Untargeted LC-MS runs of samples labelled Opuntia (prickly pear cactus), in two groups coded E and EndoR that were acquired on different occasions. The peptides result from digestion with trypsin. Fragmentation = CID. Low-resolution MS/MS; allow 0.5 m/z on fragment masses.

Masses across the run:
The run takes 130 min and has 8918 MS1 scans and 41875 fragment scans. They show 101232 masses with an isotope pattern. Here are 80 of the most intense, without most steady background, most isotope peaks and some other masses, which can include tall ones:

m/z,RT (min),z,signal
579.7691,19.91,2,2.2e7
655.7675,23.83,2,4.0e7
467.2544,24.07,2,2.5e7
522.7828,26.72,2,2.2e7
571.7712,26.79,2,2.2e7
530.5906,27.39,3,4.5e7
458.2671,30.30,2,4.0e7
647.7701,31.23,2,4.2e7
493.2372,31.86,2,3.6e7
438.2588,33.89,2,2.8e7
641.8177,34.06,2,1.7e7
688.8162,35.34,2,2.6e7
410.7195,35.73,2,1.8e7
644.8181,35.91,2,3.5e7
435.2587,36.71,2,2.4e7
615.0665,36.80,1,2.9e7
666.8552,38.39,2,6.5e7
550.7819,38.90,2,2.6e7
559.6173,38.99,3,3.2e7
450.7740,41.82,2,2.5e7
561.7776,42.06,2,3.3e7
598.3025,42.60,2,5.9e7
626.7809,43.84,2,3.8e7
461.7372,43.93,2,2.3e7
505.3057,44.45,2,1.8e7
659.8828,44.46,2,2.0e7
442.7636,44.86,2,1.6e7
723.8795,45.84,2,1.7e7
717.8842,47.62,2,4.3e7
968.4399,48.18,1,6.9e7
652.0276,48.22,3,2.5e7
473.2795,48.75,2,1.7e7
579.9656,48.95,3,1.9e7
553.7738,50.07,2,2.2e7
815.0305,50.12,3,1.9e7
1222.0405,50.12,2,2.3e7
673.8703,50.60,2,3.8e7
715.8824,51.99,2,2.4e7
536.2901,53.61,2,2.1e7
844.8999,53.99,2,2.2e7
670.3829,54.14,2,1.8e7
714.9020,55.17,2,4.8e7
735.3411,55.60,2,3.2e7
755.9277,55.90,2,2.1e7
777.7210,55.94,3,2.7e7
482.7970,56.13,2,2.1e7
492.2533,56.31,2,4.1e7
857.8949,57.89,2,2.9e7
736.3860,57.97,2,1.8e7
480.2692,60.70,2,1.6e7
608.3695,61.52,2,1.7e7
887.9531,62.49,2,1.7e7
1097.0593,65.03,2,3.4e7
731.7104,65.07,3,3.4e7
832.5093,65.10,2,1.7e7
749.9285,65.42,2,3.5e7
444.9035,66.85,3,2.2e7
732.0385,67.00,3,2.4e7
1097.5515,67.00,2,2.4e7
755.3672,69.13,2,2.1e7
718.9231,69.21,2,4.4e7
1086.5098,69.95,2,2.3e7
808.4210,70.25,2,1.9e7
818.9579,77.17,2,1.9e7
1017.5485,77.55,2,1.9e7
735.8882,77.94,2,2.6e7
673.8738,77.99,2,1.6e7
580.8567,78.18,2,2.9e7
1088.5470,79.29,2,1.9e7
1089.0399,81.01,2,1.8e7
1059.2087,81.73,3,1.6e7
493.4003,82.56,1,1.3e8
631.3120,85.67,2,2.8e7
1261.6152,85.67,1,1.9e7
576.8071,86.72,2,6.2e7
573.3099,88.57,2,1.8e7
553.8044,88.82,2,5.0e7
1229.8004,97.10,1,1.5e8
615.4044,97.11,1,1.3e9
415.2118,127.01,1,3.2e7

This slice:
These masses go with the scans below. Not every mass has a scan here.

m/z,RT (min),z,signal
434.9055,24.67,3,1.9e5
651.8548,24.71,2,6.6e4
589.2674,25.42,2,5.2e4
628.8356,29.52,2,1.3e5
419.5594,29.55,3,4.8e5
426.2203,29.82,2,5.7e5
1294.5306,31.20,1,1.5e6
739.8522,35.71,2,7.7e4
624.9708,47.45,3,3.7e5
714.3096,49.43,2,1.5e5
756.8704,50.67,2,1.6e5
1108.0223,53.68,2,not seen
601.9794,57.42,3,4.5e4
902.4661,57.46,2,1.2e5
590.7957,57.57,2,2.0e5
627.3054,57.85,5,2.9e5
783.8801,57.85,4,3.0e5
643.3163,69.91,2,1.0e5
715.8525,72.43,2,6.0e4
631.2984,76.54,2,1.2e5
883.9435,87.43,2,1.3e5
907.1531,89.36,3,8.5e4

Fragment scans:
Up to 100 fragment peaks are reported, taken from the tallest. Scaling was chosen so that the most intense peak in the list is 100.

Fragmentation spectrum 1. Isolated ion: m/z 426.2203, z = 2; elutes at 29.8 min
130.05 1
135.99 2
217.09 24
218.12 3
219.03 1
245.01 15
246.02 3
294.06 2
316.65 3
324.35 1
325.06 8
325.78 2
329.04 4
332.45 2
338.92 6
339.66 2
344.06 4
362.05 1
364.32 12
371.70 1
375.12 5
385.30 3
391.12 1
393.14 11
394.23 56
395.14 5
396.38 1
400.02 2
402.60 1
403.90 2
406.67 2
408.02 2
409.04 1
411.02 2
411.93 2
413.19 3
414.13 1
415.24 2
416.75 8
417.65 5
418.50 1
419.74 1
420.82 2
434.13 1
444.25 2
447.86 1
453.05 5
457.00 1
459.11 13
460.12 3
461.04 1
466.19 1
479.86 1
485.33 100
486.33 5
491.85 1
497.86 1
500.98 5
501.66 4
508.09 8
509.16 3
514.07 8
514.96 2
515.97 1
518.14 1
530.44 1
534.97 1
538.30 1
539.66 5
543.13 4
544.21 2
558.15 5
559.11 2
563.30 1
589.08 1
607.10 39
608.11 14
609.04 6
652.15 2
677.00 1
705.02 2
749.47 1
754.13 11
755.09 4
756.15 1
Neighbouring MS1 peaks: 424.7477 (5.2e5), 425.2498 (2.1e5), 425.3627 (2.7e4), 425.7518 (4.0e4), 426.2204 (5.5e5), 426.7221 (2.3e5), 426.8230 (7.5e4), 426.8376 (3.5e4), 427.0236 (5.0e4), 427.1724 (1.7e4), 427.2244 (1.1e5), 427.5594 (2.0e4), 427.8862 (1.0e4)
Interpreted peaks: {"393.14": "y3 +VM[+15.9949]K", "508.09": "y4 +D", "607.10": "y5 +V", "754.13": "y6 +F", "245.01": "b2 +PF", "344.06": "b3 +V", "459.11": "b4 +D", "558.15": "b5 +V", "375.12": "y3-H2O", "217.09": "a2", "460.12": "b4 iso1", "509.16": "y4 iso1", "559.11": "b5 iso1", "608.11": "y5 iso1", "755.09": "y6 iso1"}
Best hit: PFVDVM[+15.9949]K
Confidence in the match: near certain
Other possibilities: n/a

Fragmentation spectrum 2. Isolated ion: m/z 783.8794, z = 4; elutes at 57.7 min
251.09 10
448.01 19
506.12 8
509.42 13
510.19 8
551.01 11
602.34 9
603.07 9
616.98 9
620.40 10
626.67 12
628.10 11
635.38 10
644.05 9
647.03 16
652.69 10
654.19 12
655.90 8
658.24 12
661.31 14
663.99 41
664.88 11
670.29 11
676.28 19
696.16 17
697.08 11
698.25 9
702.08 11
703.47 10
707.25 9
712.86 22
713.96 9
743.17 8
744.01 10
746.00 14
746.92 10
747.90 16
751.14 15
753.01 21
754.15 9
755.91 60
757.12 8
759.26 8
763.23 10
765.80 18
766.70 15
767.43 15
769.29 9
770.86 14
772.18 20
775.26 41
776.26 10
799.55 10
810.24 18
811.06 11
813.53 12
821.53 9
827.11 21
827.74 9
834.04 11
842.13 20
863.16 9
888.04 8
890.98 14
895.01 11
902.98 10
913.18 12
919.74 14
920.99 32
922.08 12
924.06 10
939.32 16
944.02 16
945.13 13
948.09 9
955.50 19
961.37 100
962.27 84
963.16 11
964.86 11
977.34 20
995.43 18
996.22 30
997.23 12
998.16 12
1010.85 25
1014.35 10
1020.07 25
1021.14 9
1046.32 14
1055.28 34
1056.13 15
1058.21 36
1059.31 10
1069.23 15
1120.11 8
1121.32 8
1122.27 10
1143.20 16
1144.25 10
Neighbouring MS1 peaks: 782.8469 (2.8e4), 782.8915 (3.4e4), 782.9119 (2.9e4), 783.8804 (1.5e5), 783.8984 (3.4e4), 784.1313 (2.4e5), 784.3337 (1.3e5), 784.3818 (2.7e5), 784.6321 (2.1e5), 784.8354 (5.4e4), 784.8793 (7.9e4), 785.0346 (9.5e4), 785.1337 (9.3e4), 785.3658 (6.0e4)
Interpreted peaks: {"696.16": "y6", "810.24": "y7 +N", "996.22": "y8 +W", "1143.20": "y9 +F", "964.86": "y17(2+)", "1058.21": "y19(2+) +GE", "961.37": "y25(3+)", "251.09": "b2 +IH", "654.19": "b5 +NC[+57.0215]E", "753.01": "b6 +V", "676.28": "b11(2+)", "995.43": "b18(2+)", "663.99": "b18(3+)", "775.26": "b20(3+) +FW", "754.15": "b6 iso1", "811.06": "y7 iso1", "997.23": "y8 iso1", "1144.25": "y9 iso1"}
Best hit: IHNC[+57.0215]EVHQGEFGKPGSVIFWNYTLDGK
Confidence in the match: near certain
Other possibilities: n/a

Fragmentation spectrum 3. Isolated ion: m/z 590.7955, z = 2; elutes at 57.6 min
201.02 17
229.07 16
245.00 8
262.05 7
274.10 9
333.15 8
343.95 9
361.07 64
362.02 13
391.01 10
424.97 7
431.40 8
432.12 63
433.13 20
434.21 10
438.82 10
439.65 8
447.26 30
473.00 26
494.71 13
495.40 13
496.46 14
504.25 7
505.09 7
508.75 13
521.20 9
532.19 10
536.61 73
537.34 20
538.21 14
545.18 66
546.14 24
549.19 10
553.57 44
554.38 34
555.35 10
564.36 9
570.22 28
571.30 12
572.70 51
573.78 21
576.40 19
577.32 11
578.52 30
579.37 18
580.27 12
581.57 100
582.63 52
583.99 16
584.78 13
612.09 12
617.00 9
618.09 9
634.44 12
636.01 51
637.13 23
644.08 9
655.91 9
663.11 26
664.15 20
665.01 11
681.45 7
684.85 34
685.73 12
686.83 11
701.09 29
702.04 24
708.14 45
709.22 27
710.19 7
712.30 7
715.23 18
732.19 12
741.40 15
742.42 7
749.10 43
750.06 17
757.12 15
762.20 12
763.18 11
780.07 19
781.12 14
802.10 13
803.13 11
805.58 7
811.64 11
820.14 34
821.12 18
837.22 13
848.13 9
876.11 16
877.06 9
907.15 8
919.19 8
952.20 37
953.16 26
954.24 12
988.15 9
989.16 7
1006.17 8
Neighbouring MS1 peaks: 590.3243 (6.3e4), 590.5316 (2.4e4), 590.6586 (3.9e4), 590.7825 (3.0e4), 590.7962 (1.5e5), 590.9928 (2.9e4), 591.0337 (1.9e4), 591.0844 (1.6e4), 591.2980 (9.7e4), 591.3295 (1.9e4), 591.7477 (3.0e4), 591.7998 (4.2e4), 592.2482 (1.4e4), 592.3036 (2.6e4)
Interpreted peaks: {"274.10": "y2 +VR", "361.07": "y3 +S", "432.12": "y4 +A", "545.18": "y5 +I", "708.14": "y6 +Y", "837.22": "y7 +E", "952.20": "y8 +D", "343.95": "b3 +DLD", "473.00": "b4 +E", "636.01": "b5 +Y", "749.10": "b6 +I", "820.14": "b7 +A", "907.15": "b8 +S", "1006.17": "b9 +V", "581.57": "p-H2O(2+)", "362.02": "y3 iso1", "433.13": "y4 iso1", "546.14": "y5 iso1", "637.13": "b5 iso1", "709.22": "y6 iso1", "750.06": "b6 iso1", "821.12": "b7 iso1", "953.16": "y8 iso1"}
Best hit: DLDEYIASVR
Confidence in the match: near certain
Other possibilities: n/a

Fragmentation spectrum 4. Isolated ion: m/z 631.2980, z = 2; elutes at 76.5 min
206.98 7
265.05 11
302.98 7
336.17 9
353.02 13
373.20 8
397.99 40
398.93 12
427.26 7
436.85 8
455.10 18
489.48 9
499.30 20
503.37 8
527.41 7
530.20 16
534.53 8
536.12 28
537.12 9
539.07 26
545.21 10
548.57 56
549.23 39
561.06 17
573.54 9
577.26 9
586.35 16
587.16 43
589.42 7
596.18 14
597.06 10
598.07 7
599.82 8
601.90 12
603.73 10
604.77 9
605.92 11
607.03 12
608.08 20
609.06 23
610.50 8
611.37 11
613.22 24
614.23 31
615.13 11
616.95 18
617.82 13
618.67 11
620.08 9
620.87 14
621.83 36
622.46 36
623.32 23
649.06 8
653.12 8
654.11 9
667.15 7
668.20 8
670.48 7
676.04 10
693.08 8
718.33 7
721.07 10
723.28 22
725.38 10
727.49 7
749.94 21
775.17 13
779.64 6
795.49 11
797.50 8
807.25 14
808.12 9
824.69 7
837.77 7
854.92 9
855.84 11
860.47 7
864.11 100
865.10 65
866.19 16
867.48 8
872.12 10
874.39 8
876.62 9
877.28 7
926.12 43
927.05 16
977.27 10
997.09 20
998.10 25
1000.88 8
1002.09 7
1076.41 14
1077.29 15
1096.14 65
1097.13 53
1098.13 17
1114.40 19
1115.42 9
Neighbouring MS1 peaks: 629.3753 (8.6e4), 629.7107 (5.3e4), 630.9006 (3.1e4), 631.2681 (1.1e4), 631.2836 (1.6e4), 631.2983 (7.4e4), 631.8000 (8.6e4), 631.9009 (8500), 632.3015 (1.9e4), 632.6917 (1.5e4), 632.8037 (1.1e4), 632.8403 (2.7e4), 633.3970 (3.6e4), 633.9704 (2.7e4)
Interpreted peaks: {"265.05": "y2 +VF", "336.17": "y3 +A", "596.18": "y5 +PY", "653.12": "y6 +G", "807.25": "y8 +PG", "864.11": "y9 +G", "397.99": "b3 +SFY", "455.10": "b4 +G", "609.06": "b6 +PG", "926.12": "b9 +GPY", "997.09": "b10 +A", "1096.14": "b11 +V", "436.85": "b4-H2O", "649.06": "b7-NH3", "206.98": "a2", "622.46": "p-H2O(2+)", "398.93": "b3 iso1", "808.12": "y8 iso1", "865.10": "y9 iso1", "927.05": "b9 iso1", "1097.13": "b11 iso1"}
Best hit: SFYGPGGPYAVF
Confidence in the match: near certain
Other possibilities: n/a

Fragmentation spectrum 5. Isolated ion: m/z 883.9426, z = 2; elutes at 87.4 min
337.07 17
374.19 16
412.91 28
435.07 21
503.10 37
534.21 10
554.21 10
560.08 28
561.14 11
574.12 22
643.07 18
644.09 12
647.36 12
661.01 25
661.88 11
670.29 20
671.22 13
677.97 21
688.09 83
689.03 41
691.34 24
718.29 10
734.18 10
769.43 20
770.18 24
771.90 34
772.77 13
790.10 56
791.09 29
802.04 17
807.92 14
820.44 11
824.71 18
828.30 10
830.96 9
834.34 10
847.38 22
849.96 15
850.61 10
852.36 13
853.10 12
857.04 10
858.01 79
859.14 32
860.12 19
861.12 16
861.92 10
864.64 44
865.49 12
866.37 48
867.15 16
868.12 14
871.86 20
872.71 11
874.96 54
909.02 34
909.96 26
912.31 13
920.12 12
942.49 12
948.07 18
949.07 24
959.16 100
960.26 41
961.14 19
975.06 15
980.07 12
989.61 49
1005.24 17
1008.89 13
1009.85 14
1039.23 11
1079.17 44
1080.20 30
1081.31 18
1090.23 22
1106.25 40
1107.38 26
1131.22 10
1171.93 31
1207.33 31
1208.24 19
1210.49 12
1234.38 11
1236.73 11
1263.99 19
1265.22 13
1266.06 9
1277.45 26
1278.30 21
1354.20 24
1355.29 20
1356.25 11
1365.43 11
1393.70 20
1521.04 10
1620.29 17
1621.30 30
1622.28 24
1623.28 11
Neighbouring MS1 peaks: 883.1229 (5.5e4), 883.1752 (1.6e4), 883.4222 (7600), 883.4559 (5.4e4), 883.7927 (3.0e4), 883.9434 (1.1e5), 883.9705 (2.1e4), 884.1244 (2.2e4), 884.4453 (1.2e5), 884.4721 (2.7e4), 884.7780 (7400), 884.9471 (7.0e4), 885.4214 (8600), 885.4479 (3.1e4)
Interpreted peaks: {"503.10": "y4", "574.12": "y5 +A", "688.09": "y6 +N", "858.01": "y8 +GL", "959.16": "y9 +T", "1106.25": "y10 +F", "1207.33": "y11 +T", "771.90": "y14(2+) +GMF", "828.30": "y15(2+) +I", "412.91": "b4", "560.08": "b5 +F", "661.01": "b6 +T", "807.92": "b7 +F", "909.02": "b8 +T", "1079.17": "b10 +GL", "1620.29": "b15", "643.07": "b6-H2O", "790.10": "b7-H2O", "948.07": "b9-H2O", "949.07": "b9-NH3", "874.96": "p-H2O(2+)", "561.14": "b5 iso1", "661.88": "b6 iso1", "689.03": "y6 iso1", "859.14": "y8 iso1", "960.26": "y9 iso1", "1080.20": "b10 iso1", "1107.38": "y10 iso1", "1208.24": "y11 iso1"}
Best hit: [-17.0265]-QIGMFTFTGLNAEQVK
Confidence in the match: near certain
Other possibilities: n/a

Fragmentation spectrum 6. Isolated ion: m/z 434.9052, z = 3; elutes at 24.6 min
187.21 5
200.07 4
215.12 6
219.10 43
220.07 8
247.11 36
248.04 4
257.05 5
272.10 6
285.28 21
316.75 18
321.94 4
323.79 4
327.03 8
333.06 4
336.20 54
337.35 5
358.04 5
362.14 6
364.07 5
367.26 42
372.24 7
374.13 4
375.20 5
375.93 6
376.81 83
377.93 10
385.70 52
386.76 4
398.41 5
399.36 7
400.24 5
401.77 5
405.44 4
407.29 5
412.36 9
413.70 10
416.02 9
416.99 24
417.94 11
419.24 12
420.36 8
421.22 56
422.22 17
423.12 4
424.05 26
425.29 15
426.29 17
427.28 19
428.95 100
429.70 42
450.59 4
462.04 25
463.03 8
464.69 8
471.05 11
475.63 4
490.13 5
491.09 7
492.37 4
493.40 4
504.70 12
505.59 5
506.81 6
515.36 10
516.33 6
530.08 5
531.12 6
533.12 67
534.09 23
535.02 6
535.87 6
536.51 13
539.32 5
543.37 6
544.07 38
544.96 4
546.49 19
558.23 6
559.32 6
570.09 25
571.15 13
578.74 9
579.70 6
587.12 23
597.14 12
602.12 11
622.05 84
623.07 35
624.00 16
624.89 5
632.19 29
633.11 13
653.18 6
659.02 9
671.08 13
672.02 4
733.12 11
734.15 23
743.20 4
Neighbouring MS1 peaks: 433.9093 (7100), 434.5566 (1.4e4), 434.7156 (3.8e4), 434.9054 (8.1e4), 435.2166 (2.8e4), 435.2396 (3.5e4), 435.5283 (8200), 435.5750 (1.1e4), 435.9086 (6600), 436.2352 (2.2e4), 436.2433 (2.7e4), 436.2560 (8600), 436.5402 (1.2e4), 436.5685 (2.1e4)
Interpreted peaks: {"375.20": "y3 +VEK", "462.04": "y4 +S", "533.12": "y5 +A", "632.19": "y6 +V", "316.75": "y6(2+)", "733.12": "y7 +T", "367.26": "y7(2+)", "416.99": "y8(2+) +V", "471.05": "b5", "570.09": "b6 +V", "671.08": "b7 +T", "336.20": "b7(2+)", "385.70": "b8(2+) +V", "421.22": "b9(2+) +A", "464.69": "b10(2+) +S", "578.74": "b12(2+) +VE", "257.05": "a3", "428.95": "p-H2O(3+)", "463.03": "y4 iso1", "534.09": "y5 iso1", "633.11": "y6 iso1", "672.02": "b7 iso1"}
Best hit: RAGADVTVASVEK
Confidence in the match: near certain
Other possibilities: n/a

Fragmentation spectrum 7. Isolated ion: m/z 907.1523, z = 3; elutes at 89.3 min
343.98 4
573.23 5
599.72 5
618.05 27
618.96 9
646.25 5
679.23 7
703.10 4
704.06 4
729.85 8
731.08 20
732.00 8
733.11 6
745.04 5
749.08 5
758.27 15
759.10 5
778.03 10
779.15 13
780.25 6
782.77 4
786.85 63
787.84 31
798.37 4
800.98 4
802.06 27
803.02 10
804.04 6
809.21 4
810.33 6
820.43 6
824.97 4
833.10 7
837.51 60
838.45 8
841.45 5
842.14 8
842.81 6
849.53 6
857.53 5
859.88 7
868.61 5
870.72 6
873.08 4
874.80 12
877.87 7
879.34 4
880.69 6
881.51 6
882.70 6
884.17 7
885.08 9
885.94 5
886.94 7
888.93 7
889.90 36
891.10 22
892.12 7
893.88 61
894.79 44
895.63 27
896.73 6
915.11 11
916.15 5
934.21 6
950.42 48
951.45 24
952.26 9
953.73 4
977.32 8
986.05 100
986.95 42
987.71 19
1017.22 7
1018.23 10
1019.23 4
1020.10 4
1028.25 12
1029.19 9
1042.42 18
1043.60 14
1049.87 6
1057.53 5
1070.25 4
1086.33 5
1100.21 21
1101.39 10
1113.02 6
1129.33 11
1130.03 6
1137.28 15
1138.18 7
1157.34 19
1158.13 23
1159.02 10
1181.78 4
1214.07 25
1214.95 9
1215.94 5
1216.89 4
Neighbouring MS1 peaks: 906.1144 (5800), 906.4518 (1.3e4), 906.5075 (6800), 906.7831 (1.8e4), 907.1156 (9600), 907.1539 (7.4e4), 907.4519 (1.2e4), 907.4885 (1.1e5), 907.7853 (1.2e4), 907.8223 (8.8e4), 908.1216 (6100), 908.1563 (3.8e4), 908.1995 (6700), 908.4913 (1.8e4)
Interpreted peaks: {"646.25": "y6", "758.27": "y14(2+)", "786.85": "y15(2+) +G", "837.51": "y16(2+) +T", "893.88": "y17(2+) +L", "950.42": "y18(2+) +I", "986.05": "y19(2+) +A", "1042.42": "y20(2+) +I", "1100.21": "y21(2+) +D", "1158.13": "y22(2+) +D", "1214.07": "y23(2+) +L", "820.43": "b7", "778.03": "y15-H2O(2+)", "885.08": "y17-H2O(2+)", "779.15": "b15-H2O(2+)"}
Best hit: EYLDDIAILTGGTVIRDEVGLTLDK
Confidence in the match: near certain
Other possibilities: n/a

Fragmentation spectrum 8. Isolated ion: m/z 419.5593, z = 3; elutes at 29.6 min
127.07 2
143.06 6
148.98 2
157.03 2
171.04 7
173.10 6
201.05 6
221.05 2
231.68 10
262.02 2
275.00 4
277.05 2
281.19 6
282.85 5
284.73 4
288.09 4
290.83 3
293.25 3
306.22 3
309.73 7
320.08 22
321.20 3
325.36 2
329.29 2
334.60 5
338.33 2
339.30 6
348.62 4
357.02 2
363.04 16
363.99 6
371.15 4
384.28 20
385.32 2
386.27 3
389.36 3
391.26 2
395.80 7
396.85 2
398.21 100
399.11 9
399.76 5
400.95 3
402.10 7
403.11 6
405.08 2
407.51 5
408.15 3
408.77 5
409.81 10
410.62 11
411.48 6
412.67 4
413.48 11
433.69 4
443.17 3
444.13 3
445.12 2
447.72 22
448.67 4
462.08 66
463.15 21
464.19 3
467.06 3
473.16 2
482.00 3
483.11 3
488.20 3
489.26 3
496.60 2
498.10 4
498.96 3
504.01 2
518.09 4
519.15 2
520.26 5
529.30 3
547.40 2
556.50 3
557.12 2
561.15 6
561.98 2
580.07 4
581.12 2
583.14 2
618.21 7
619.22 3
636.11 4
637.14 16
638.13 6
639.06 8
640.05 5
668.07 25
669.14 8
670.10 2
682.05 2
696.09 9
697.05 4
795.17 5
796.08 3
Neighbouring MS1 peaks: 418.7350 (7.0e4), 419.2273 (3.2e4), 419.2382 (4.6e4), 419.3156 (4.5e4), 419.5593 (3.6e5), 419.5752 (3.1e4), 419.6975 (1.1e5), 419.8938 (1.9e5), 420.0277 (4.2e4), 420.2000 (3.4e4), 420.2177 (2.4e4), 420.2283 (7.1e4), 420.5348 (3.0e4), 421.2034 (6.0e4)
Interpreted peaks: {"363.04": "y3 +TDK", "462.08": "y4 +V", "231.68": "y4(2+)", "561.15": "y5 +V", "618.21": "y6 +G", "639.06": "b6", "320.08": "b6(2+)", "696.09": "b7 +G", "795.17": "b8 +V", "398.21": "b8(2+)", "447.72": "b9(2+) +V", "444.13": "y4-H2O", "463.15": "y4 iso1", "561.98": "y5 iso1", "619.22": "y6 iso1", "640.05": "b6 iso1", "697.05": "b7 iso1"}
Best hit: IHYGPAGVVTDK
Confidence in the match: near certain
Other possibilities: n/a

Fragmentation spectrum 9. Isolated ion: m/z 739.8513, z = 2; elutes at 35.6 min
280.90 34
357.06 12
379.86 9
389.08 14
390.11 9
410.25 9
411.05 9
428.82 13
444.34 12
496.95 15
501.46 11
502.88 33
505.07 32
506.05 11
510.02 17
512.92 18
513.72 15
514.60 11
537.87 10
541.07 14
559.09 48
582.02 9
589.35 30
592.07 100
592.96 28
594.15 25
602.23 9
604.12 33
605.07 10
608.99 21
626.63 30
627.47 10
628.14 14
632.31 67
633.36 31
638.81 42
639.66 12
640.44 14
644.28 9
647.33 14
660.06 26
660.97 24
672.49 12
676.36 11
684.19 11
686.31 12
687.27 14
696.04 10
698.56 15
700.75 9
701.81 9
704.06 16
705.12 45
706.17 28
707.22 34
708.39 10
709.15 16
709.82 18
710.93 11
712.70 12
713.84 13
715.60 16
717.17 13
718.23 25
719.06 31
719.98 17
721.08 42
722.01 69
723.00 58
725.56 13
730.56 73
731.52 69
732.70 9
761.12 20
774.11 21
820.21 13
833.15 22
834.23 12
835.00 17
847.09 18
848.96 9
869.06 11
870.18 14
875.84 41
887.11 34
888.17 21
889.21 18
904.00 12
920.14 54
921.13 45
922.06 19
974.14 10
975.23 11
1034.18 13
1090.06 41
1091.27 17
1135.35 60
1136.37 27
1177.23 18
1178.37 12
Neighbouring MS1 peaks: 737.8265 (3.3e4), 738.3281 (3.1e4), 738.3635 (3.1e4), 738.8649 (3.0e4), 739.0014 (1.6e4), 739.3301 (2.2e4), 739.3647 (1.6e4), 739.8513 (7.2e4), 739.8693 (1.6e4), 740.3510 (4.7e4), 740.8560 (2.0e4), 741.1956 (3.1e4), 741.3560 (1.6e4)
Interpreted peaks: {"505.07": "y4", "592.07": "y5 +S", "705.12": "y6 +I", "833.15": "y7 +Q", "920.14": "y8 +S", "589.35": "y11(2+) +SGL", "638.81": "y12(2+) +V", "389.08": "b4", "559.09": "b6 +GL", "774.11": "b8 +SQ", "887.11": "b9 +I", "541.07": "b6-H2O", "628.14": "b7-H2O", "870.18": "b9-NH3", "730.56": "p-H2O(2+)", "506.05": "y4 iso1", "592.96": "y5 iso1", "834.23": "y7 iso1", "888.17": "b9 iso1"}
Best hit: SDVSGLSQISDNEK
Confidence in the match: near certain
Other possibilities: n/a

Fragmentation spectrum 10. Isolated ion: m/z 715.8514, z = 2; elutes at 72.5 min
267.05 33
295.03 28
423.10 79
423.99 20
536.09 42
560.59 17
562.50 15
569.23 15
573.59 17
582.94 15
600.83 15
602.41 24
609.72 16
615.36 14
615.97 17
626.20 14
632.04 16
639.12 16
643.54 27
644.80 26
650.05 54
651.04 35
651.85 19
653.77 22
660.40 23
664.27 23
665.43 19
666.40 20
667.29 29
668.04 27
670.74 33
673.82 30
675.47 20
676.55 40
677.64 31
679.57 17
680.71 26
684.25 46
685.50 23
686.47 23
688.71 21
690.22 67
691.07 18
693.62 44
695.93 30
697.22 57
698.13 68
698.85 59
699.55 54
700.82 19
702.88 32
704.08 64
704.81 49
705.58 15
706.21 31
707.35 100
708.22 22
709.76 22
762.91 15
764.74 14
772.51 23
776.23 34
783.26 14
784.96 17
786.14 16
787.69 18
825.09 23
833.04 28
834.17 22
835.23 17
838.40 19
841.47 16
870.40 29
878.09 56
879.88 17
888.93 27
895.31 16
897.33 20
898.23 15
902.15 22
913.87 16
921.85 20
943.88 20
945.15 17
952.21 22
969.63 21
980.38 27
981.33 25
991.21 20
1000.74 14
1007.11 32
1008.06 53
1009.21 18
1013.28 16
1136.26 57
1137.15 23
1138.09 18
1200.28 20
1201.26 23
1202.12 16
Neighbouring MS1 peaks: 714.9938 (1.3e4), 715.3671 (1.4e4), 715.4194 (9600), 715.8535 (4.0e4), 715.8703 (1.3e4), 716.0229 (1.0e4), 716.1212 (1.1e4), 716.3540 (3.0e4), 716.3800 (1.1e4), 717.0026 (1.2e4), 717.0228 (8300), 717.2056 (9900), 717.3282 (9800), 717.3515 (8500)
Interpreted peaks: {"423.10": "y3 +FTR", "536.09": "y4 +I", "650.05": "y5 +N", "878.09": "y7 +DL", "1007.11": "y8 +E", "1136.26": "y9 +E", "295.03": "b2 +FF", "1008.06": "b8", "991.21": "b8-NH3", "267.05": "a2", "1009.21": "b8 iso1", "1137.15": "y9 iso1"}
Best hit: FFEEDLNIFTR
Confidence in the match: very likely
Other possibilities: n/a

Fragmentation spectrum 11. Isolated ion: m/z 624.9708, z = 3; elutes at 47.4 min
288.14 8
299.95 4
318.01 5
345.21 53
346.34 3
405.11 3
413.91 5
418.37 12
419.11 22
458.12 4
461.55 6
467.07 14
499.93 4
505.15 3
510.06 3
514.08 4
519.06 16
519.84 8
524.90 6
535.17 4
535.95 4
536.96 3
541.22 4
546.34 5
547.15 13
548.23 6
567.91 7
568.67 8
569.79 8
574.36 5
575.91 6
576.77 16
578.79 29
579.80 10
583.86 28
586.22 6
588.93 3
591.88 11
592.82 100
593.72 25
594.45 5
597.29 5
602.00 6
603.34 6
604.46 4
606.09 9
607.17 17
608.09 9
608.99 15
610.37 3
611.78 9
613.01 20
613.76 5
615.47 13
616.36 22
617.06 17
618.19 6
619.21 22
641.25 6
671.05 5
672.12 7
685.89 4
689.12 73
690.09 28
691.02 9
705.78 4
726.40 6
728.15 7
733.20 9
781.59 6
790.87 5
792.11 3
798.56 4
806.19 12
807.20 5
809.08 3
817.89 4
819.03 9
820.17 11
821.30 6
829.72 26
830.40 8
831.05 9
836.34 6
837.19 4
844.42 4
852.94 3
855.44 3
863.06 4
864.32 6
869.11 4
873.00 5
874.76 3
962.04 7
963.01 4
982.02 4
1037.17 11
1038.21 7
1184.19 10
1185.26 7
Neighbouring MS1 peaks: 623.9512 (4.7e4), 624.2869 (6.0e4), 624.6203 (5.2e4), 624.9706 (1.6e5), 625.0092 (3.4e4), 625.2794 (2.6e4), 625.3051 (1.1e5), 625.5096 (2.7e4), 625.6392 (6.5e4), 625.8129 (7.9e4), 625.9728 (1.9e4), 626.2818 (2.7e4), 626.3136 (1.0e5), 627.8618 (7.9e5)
Interpreted peaks: {"505.15": "y5", "591.88": "y6 +S", "689.12": "y7 +P", "345.21": "y7(2+)", "1037.17": "b10", "519.06": "b10(2+)", "1184.19": "b11 +F", "592.82": "b11(2+)", "806.19": "b16(2+)", "467.07": "y9-H2O(2+)", "583.86": "b11-H2O(2+)", "690.09": "y7 iso1", "1038.21": "b10 iso1", "1185.26": "b11 iso1"}
Best hit: ALAHVLDSDDFPSSGVDK
Confidence in the match: near certain
Other possibilities: n/a

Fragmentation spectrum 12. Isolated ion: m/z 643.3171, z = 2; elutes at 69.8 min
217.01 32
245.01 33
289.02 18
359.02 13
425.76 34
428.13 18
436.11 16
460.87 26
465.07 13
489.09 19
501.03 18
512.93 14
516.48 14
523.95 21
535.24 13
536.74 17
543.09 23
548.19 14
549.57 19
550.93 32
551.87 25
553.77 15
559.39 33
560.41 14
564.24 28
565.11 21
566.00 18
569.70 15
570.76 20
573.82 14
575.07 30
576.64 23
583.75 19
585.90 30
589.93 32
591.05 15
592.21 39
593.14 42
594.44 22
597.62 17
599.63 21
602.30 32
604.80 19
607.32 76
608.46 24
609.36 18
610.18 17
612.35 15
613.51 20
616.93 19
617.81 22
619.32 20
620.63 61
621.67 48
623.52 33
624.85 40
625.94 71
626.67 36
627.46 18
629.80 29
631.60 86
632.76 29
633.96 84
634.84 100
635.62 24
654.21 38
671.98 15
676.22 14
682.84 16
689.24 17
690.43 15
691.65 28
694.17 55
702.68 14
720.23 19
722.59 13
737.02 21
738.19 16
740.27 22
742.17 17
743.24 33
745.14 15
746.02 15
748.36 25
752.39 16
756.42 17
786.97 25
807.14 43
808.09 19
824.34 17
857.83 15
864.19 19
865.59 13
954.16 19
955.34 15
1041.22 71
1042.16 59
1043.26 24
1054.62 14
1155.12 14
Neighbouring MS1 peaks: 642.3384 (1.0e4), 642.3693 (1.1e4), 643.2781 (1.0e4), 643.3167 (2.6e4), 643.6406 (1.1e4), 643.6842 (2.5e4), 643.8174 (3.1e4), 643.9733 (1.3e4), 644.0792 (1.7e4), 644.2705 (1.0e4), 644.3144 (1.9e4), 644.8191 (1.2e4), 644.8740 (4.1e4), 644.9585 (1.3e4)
Interpreted peaks: {"289.02": "y2 +NR", "436.11": "y3 +F", "565.11": "y4 +E", "694.17": "y5 +E", "807.14": "y6 +L", "1041.22": "y8 +SF", "245.01": "b2 +MI", "592.21": "b5 +SFL", "676.22": "y5-H2O", "217.01": "a2", "633.96": "p-H2O(2+)", "808.09": "y6 iso1", "1042.16": "y8 iso1"}
Best hit: MISFLEEFNR
Confidence in the match: near certain
Other possibilities: n/a

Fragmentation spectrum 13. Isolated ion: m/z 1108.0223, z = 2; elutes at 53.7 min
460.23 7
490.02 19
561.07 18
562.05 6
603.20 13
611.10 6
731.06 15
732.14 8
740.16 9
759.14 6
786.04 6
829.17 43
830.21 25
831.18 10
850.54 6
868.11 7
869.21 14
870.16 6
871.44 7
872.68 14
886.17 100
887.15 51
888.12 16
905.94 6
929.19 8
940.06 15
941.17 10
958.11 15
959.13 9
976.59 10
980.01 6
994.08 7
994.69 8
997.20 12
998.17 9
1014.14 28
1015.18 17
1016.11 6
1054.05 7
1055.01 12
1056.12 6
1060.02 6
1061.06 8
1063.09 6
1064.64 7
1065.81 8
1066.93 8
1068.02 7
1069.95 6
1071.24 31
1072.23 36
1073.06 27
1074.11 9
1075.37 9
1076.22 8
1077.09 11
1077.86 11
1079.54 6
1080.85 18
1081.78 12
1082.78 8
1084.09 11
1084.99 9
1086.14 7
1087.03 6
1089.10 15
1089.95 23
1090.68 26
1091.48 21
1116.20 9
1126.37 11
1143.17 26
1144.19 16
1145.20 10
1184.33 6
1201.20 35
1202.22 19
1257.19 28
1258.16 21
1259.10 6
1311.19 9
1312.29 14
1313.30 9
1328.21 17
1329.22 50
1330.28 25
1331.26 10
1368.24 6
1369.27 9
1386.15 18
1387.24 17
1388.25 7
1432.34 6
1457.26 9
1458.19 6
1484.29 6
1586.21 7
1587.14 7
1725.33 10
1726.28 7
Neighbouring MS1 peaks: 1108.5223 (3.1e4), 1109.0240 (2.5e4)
Interpreted peaks: {"490.02": "y4", "603.20": "y5 +L", "829.17": "y7 +PE", "886.17": "y8 +G", "1014.14": "y9 +Q", "1143.17": "y10 +E", "1257.19": "y11 +N", "1328.21": "y12 +A", "1457.26": "y13 +E", "1586.21": "y14 +E", "958.11": "b9", "1072.23": "b10 +N", "1201.20": "b11 +E", "1329.22": "b12 +Q", "1386.15": "b13 +G", "1725.33": "b16 +PEL", "868.11": "y8-H2O", "997.20": "y9-NH3", "611.10": "b6-H2O", "740.16": "b7-H2O", "940.06": "b9-H2O", "1054.05": "b10-H2O", "1184.33": "b11-NH3", "1312.29": "b12-NH3", "1368.24": "b13-H2O", "1369.27": "b13-NH3", "869.21": "b8-H2O or y8-NH3", "1311.19": "b12-H2O or y12-NH3", "830.21": "y7 iso1", "941.17": "b9-H2O iso1", "959.13": "b9 iso1", "998.17": "y9-NH3 iso1", "1015.18": "y9 iso1", "1073.06": "b10 iso1", "1144.19": "y10 iso1", "1202.22": "b11 iso1", "1258.16": "y11 iso1", "1313.30": "b12-NH3 iso1", "1330.28": "b12 iso1", "1387.24": "b13 iso1", "1458.19": "y13 iso1", "1587.14": "y14 iso1", "1726.28": "b16 iso1"}
Best hit: ATLTELEEANEQGPELDEAR
Confidence in the match: near certain
Other possibilities: n/a

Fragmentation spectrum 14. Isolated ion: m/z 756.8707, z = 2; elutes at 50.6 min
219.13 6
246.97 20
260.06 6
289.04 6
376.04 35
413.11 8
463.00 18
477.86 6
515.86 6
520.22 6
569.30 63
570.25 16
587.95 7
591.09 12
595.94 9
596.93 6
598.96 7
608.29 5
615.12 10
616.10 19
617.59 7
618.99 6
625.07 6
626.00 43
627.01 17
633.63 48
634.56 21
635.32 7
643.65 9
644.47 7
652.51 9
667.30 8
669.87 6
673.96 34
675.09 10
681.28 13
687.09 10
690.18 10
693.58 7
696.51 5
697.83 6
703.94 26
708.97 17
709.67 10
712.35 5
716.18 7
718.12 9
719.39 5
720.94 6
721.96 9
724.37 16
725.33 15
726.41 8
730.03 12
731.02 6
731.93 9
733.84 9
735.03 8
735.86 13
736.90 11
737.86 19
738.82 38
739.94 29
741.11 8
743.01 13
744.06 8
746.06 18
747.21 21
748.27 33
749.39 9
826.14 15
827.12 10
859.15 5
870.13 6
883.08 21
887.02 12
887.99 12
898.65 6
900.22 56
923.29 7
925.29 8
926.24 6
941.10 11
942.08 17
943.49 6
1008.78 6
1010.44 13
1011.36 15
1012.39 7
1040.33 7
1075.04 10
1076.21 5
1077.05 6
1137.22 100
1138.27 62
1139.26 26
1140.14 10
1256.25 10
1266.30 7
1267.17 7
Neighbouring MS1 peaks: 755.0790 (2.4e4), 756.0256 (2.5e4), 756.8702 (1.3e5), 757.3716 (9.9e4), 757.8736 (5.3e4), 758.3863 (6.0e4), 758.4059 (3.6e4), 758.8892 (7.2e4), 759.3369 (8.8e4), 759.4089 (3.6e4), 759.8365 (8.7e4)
Interpreted peaks: {"289.04": "y3 +GGR", "463.00": "y5 +SS", "626.00": "y6 +Y", "826.14": "y8 +SI", "941.10": "y9 +D", "1040.33": "y10 +V", "1137.22": "y11 +P", "569.30": "y11(2+)", "1266.30": "y12 +E", "633.63": "y12(2+)", "246.97": "b2 +VF", "687.09": "b6", "923.29": "y9-H2O", "376.04": "y4 or b3", "627.01": "y6 iso1", "827.12": "y8 iso1", "1138.27": "y11 iso1", "1267.17": "y12 iso1"}
Best hit: VFEPVDSIYSSGGR
Confidence in the match: near certain
Other possibilities: n/a

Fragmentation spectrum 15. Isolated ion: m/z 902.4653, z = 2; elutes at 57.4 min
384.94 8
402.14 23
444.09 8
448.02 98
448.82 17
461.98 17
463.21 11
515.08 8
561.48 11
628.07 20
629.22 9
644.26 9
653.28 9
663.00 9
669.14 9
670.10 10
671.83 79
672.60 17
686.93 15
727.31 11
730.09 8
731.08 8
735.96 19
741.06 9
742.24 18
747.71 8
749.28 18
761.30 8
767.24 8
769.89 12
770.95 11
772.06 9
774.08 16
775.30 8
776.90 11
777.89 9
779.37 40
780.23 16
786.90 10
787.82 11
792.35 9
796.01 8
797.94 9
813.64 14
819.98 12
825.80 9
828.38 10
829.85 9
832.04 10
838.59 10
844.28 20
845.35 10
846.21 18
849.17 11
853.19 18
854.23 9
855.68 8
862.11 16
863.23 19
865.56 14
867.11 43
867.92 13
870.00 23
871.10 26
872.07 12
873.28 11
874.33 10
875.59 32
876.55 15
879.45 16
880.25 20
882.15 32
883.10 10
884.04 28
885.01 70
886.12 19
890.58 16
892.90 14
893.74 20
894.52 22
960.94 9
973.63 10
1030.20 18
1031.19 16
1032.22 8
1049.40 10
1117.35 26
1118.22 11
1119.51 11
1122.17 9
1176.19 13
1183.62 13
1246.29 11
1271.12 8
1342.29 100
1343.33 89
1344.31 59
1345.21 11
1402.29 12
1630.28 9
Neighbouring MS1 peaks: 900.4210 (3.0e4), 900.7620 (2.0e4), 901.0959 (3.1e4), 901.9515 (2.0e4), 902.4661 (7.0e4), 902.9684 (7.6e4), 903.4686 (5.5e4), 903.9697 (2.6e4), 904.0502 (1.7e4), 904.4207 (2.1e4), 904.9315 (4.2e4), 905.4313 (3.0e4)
Interpreted peaks: {"402.14": "y3 +NLR", "515.08": "y4 +L", "628.07": "y5 +L", "844.28": "y7 +SE", "1117.35": "y10 +SGE", "1342.29": "y12 +PQ", "671.83": "y12(2+)", "779.37": "y14(2+) +SQ", "461.98": "b4", "686.93": "b6 +PQ", "774.08": "b7 +S", "1176.19": "b11", "1402.29": "b13 +LL", "384.94": "y3-NH3", "444.09": "b4-H2O", "669.14": "b6-H2O", "670.10": "b6-NH3", "1030.20": "y9 or b10-NH3", "629.22": "y5 iso1", "845.35": "y7 iso1", "1118.22": "y10 iso1", "1343.33": "y12 iso1"}
Best hit: VFSQPQSGESELLNLR
Confidence in the match: near certain
Other possibilities: n/a

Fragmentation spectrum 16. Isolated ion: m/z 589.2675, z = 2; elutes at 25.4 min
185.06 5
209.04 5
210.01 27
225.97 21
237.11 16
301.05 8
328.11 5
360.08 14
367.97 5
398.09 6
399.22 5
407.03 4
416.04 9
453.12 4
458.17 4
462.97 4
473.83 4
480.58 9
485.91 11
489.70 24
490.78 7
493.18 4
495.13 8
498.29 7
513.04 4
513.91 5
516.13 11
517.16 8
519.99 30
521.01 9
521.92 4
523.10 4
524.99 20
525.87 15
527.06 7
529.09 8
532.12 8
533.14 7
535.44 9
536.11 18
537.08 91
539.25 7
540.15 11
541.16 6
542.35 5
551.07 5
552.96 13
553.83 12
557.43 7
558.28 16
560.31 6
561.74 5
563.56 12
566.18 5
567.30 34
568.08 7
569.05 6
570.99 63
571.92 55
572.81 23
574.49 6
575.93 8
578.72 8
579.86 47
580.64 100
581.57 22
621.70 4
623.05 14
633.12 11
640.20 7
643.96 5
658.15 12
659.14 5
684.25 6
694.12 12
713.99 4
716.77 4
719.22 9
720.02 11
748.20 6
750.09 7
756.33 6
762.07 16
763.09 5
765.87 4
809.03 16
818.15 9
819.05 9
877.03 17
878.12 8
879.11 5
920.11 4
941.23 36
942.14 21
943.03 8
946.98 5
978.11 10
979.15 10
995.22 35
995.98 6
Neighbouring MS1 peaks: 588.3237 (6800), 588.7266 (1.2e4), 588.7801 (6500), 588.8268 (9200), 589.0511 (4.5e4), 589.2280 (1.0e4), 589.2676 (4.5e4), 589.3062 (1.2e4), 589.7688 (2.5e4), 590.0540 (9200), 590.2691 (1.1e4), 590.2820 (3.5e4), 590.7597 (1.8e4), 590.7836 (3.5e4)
Interpreted peaks: {"360.08": "y3 +NAR", "519.99": "y4 +C[+57.0215]", "633.12": "y5 +L", "762.07": "y6 +E", "877.03": "y7 +D", "978.11": "y8 +T", "489.70": "y8(2+)", "524.99": "y9(2+) +A", "301.05": "b4", "416.04": "b5 +D", "658.15": "b7 +EL", "818.15": "b8 +C[+57.0215]", "398.09": "b5-H2O", "640.20": "b7-H2O", "579.86": "p-H2O(2+)", "521.01": "y4 iso1", "659.14": "b7 iso1", "763.09": "y6 iso1", "878.12": "y7 iso1"}
Best hit: GAATDELC[+57.0215]NAR
Confidence in the match: near certain
Other possibilities: n/a

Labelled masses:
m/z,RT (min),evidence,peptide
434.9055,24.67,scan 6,RAGADVTVASVEK
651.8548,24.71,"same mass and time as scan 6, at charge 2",RAGADVTVASVEK
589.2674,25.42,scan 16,GAATDELC[+57.0215]NAR
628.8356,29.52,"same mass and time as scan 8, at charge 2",IHYGPAGVVTDK
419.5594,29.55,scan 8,IHYGPAGVVTDK
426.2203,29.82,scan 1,PFVDVM[+15.9949]K
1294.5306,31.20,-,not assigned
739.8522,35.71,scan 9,SDVSGLSQISDNEK
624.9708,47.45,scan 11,ALAHVLDSDDFPSSGVDK
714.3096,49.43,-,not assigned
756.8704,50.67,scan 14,VFEPVDSIYSSGGR
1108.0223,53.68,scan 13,ATLTELEEANEQGPELDEAR
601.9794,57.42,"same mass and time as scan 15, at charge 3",VFSQPQSGESELLNLR
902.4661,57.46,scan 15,VFSQPQSGESELLNLR
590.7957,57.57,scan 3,DLDEYIASVR
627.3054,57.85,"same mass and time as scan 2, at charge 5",IHNC[+57.0215]EVHQGEFGKPGSVIFWNYTLDGK
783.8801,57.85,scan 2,IHNC[+57.0215]EVHQGEFGKPGSVIFWNYTLDGK
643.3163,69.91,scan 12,MISFLEEFNR
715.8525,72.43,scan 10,FFEEDLNIFTR
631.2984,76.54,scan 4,SFYGPGGPYAVF
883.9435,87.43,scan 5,[-17.0265]-QIGMFTFTGLNAEQVK
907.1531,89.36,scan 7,EYLDDIAILTGGTVIRDEVGLTLDK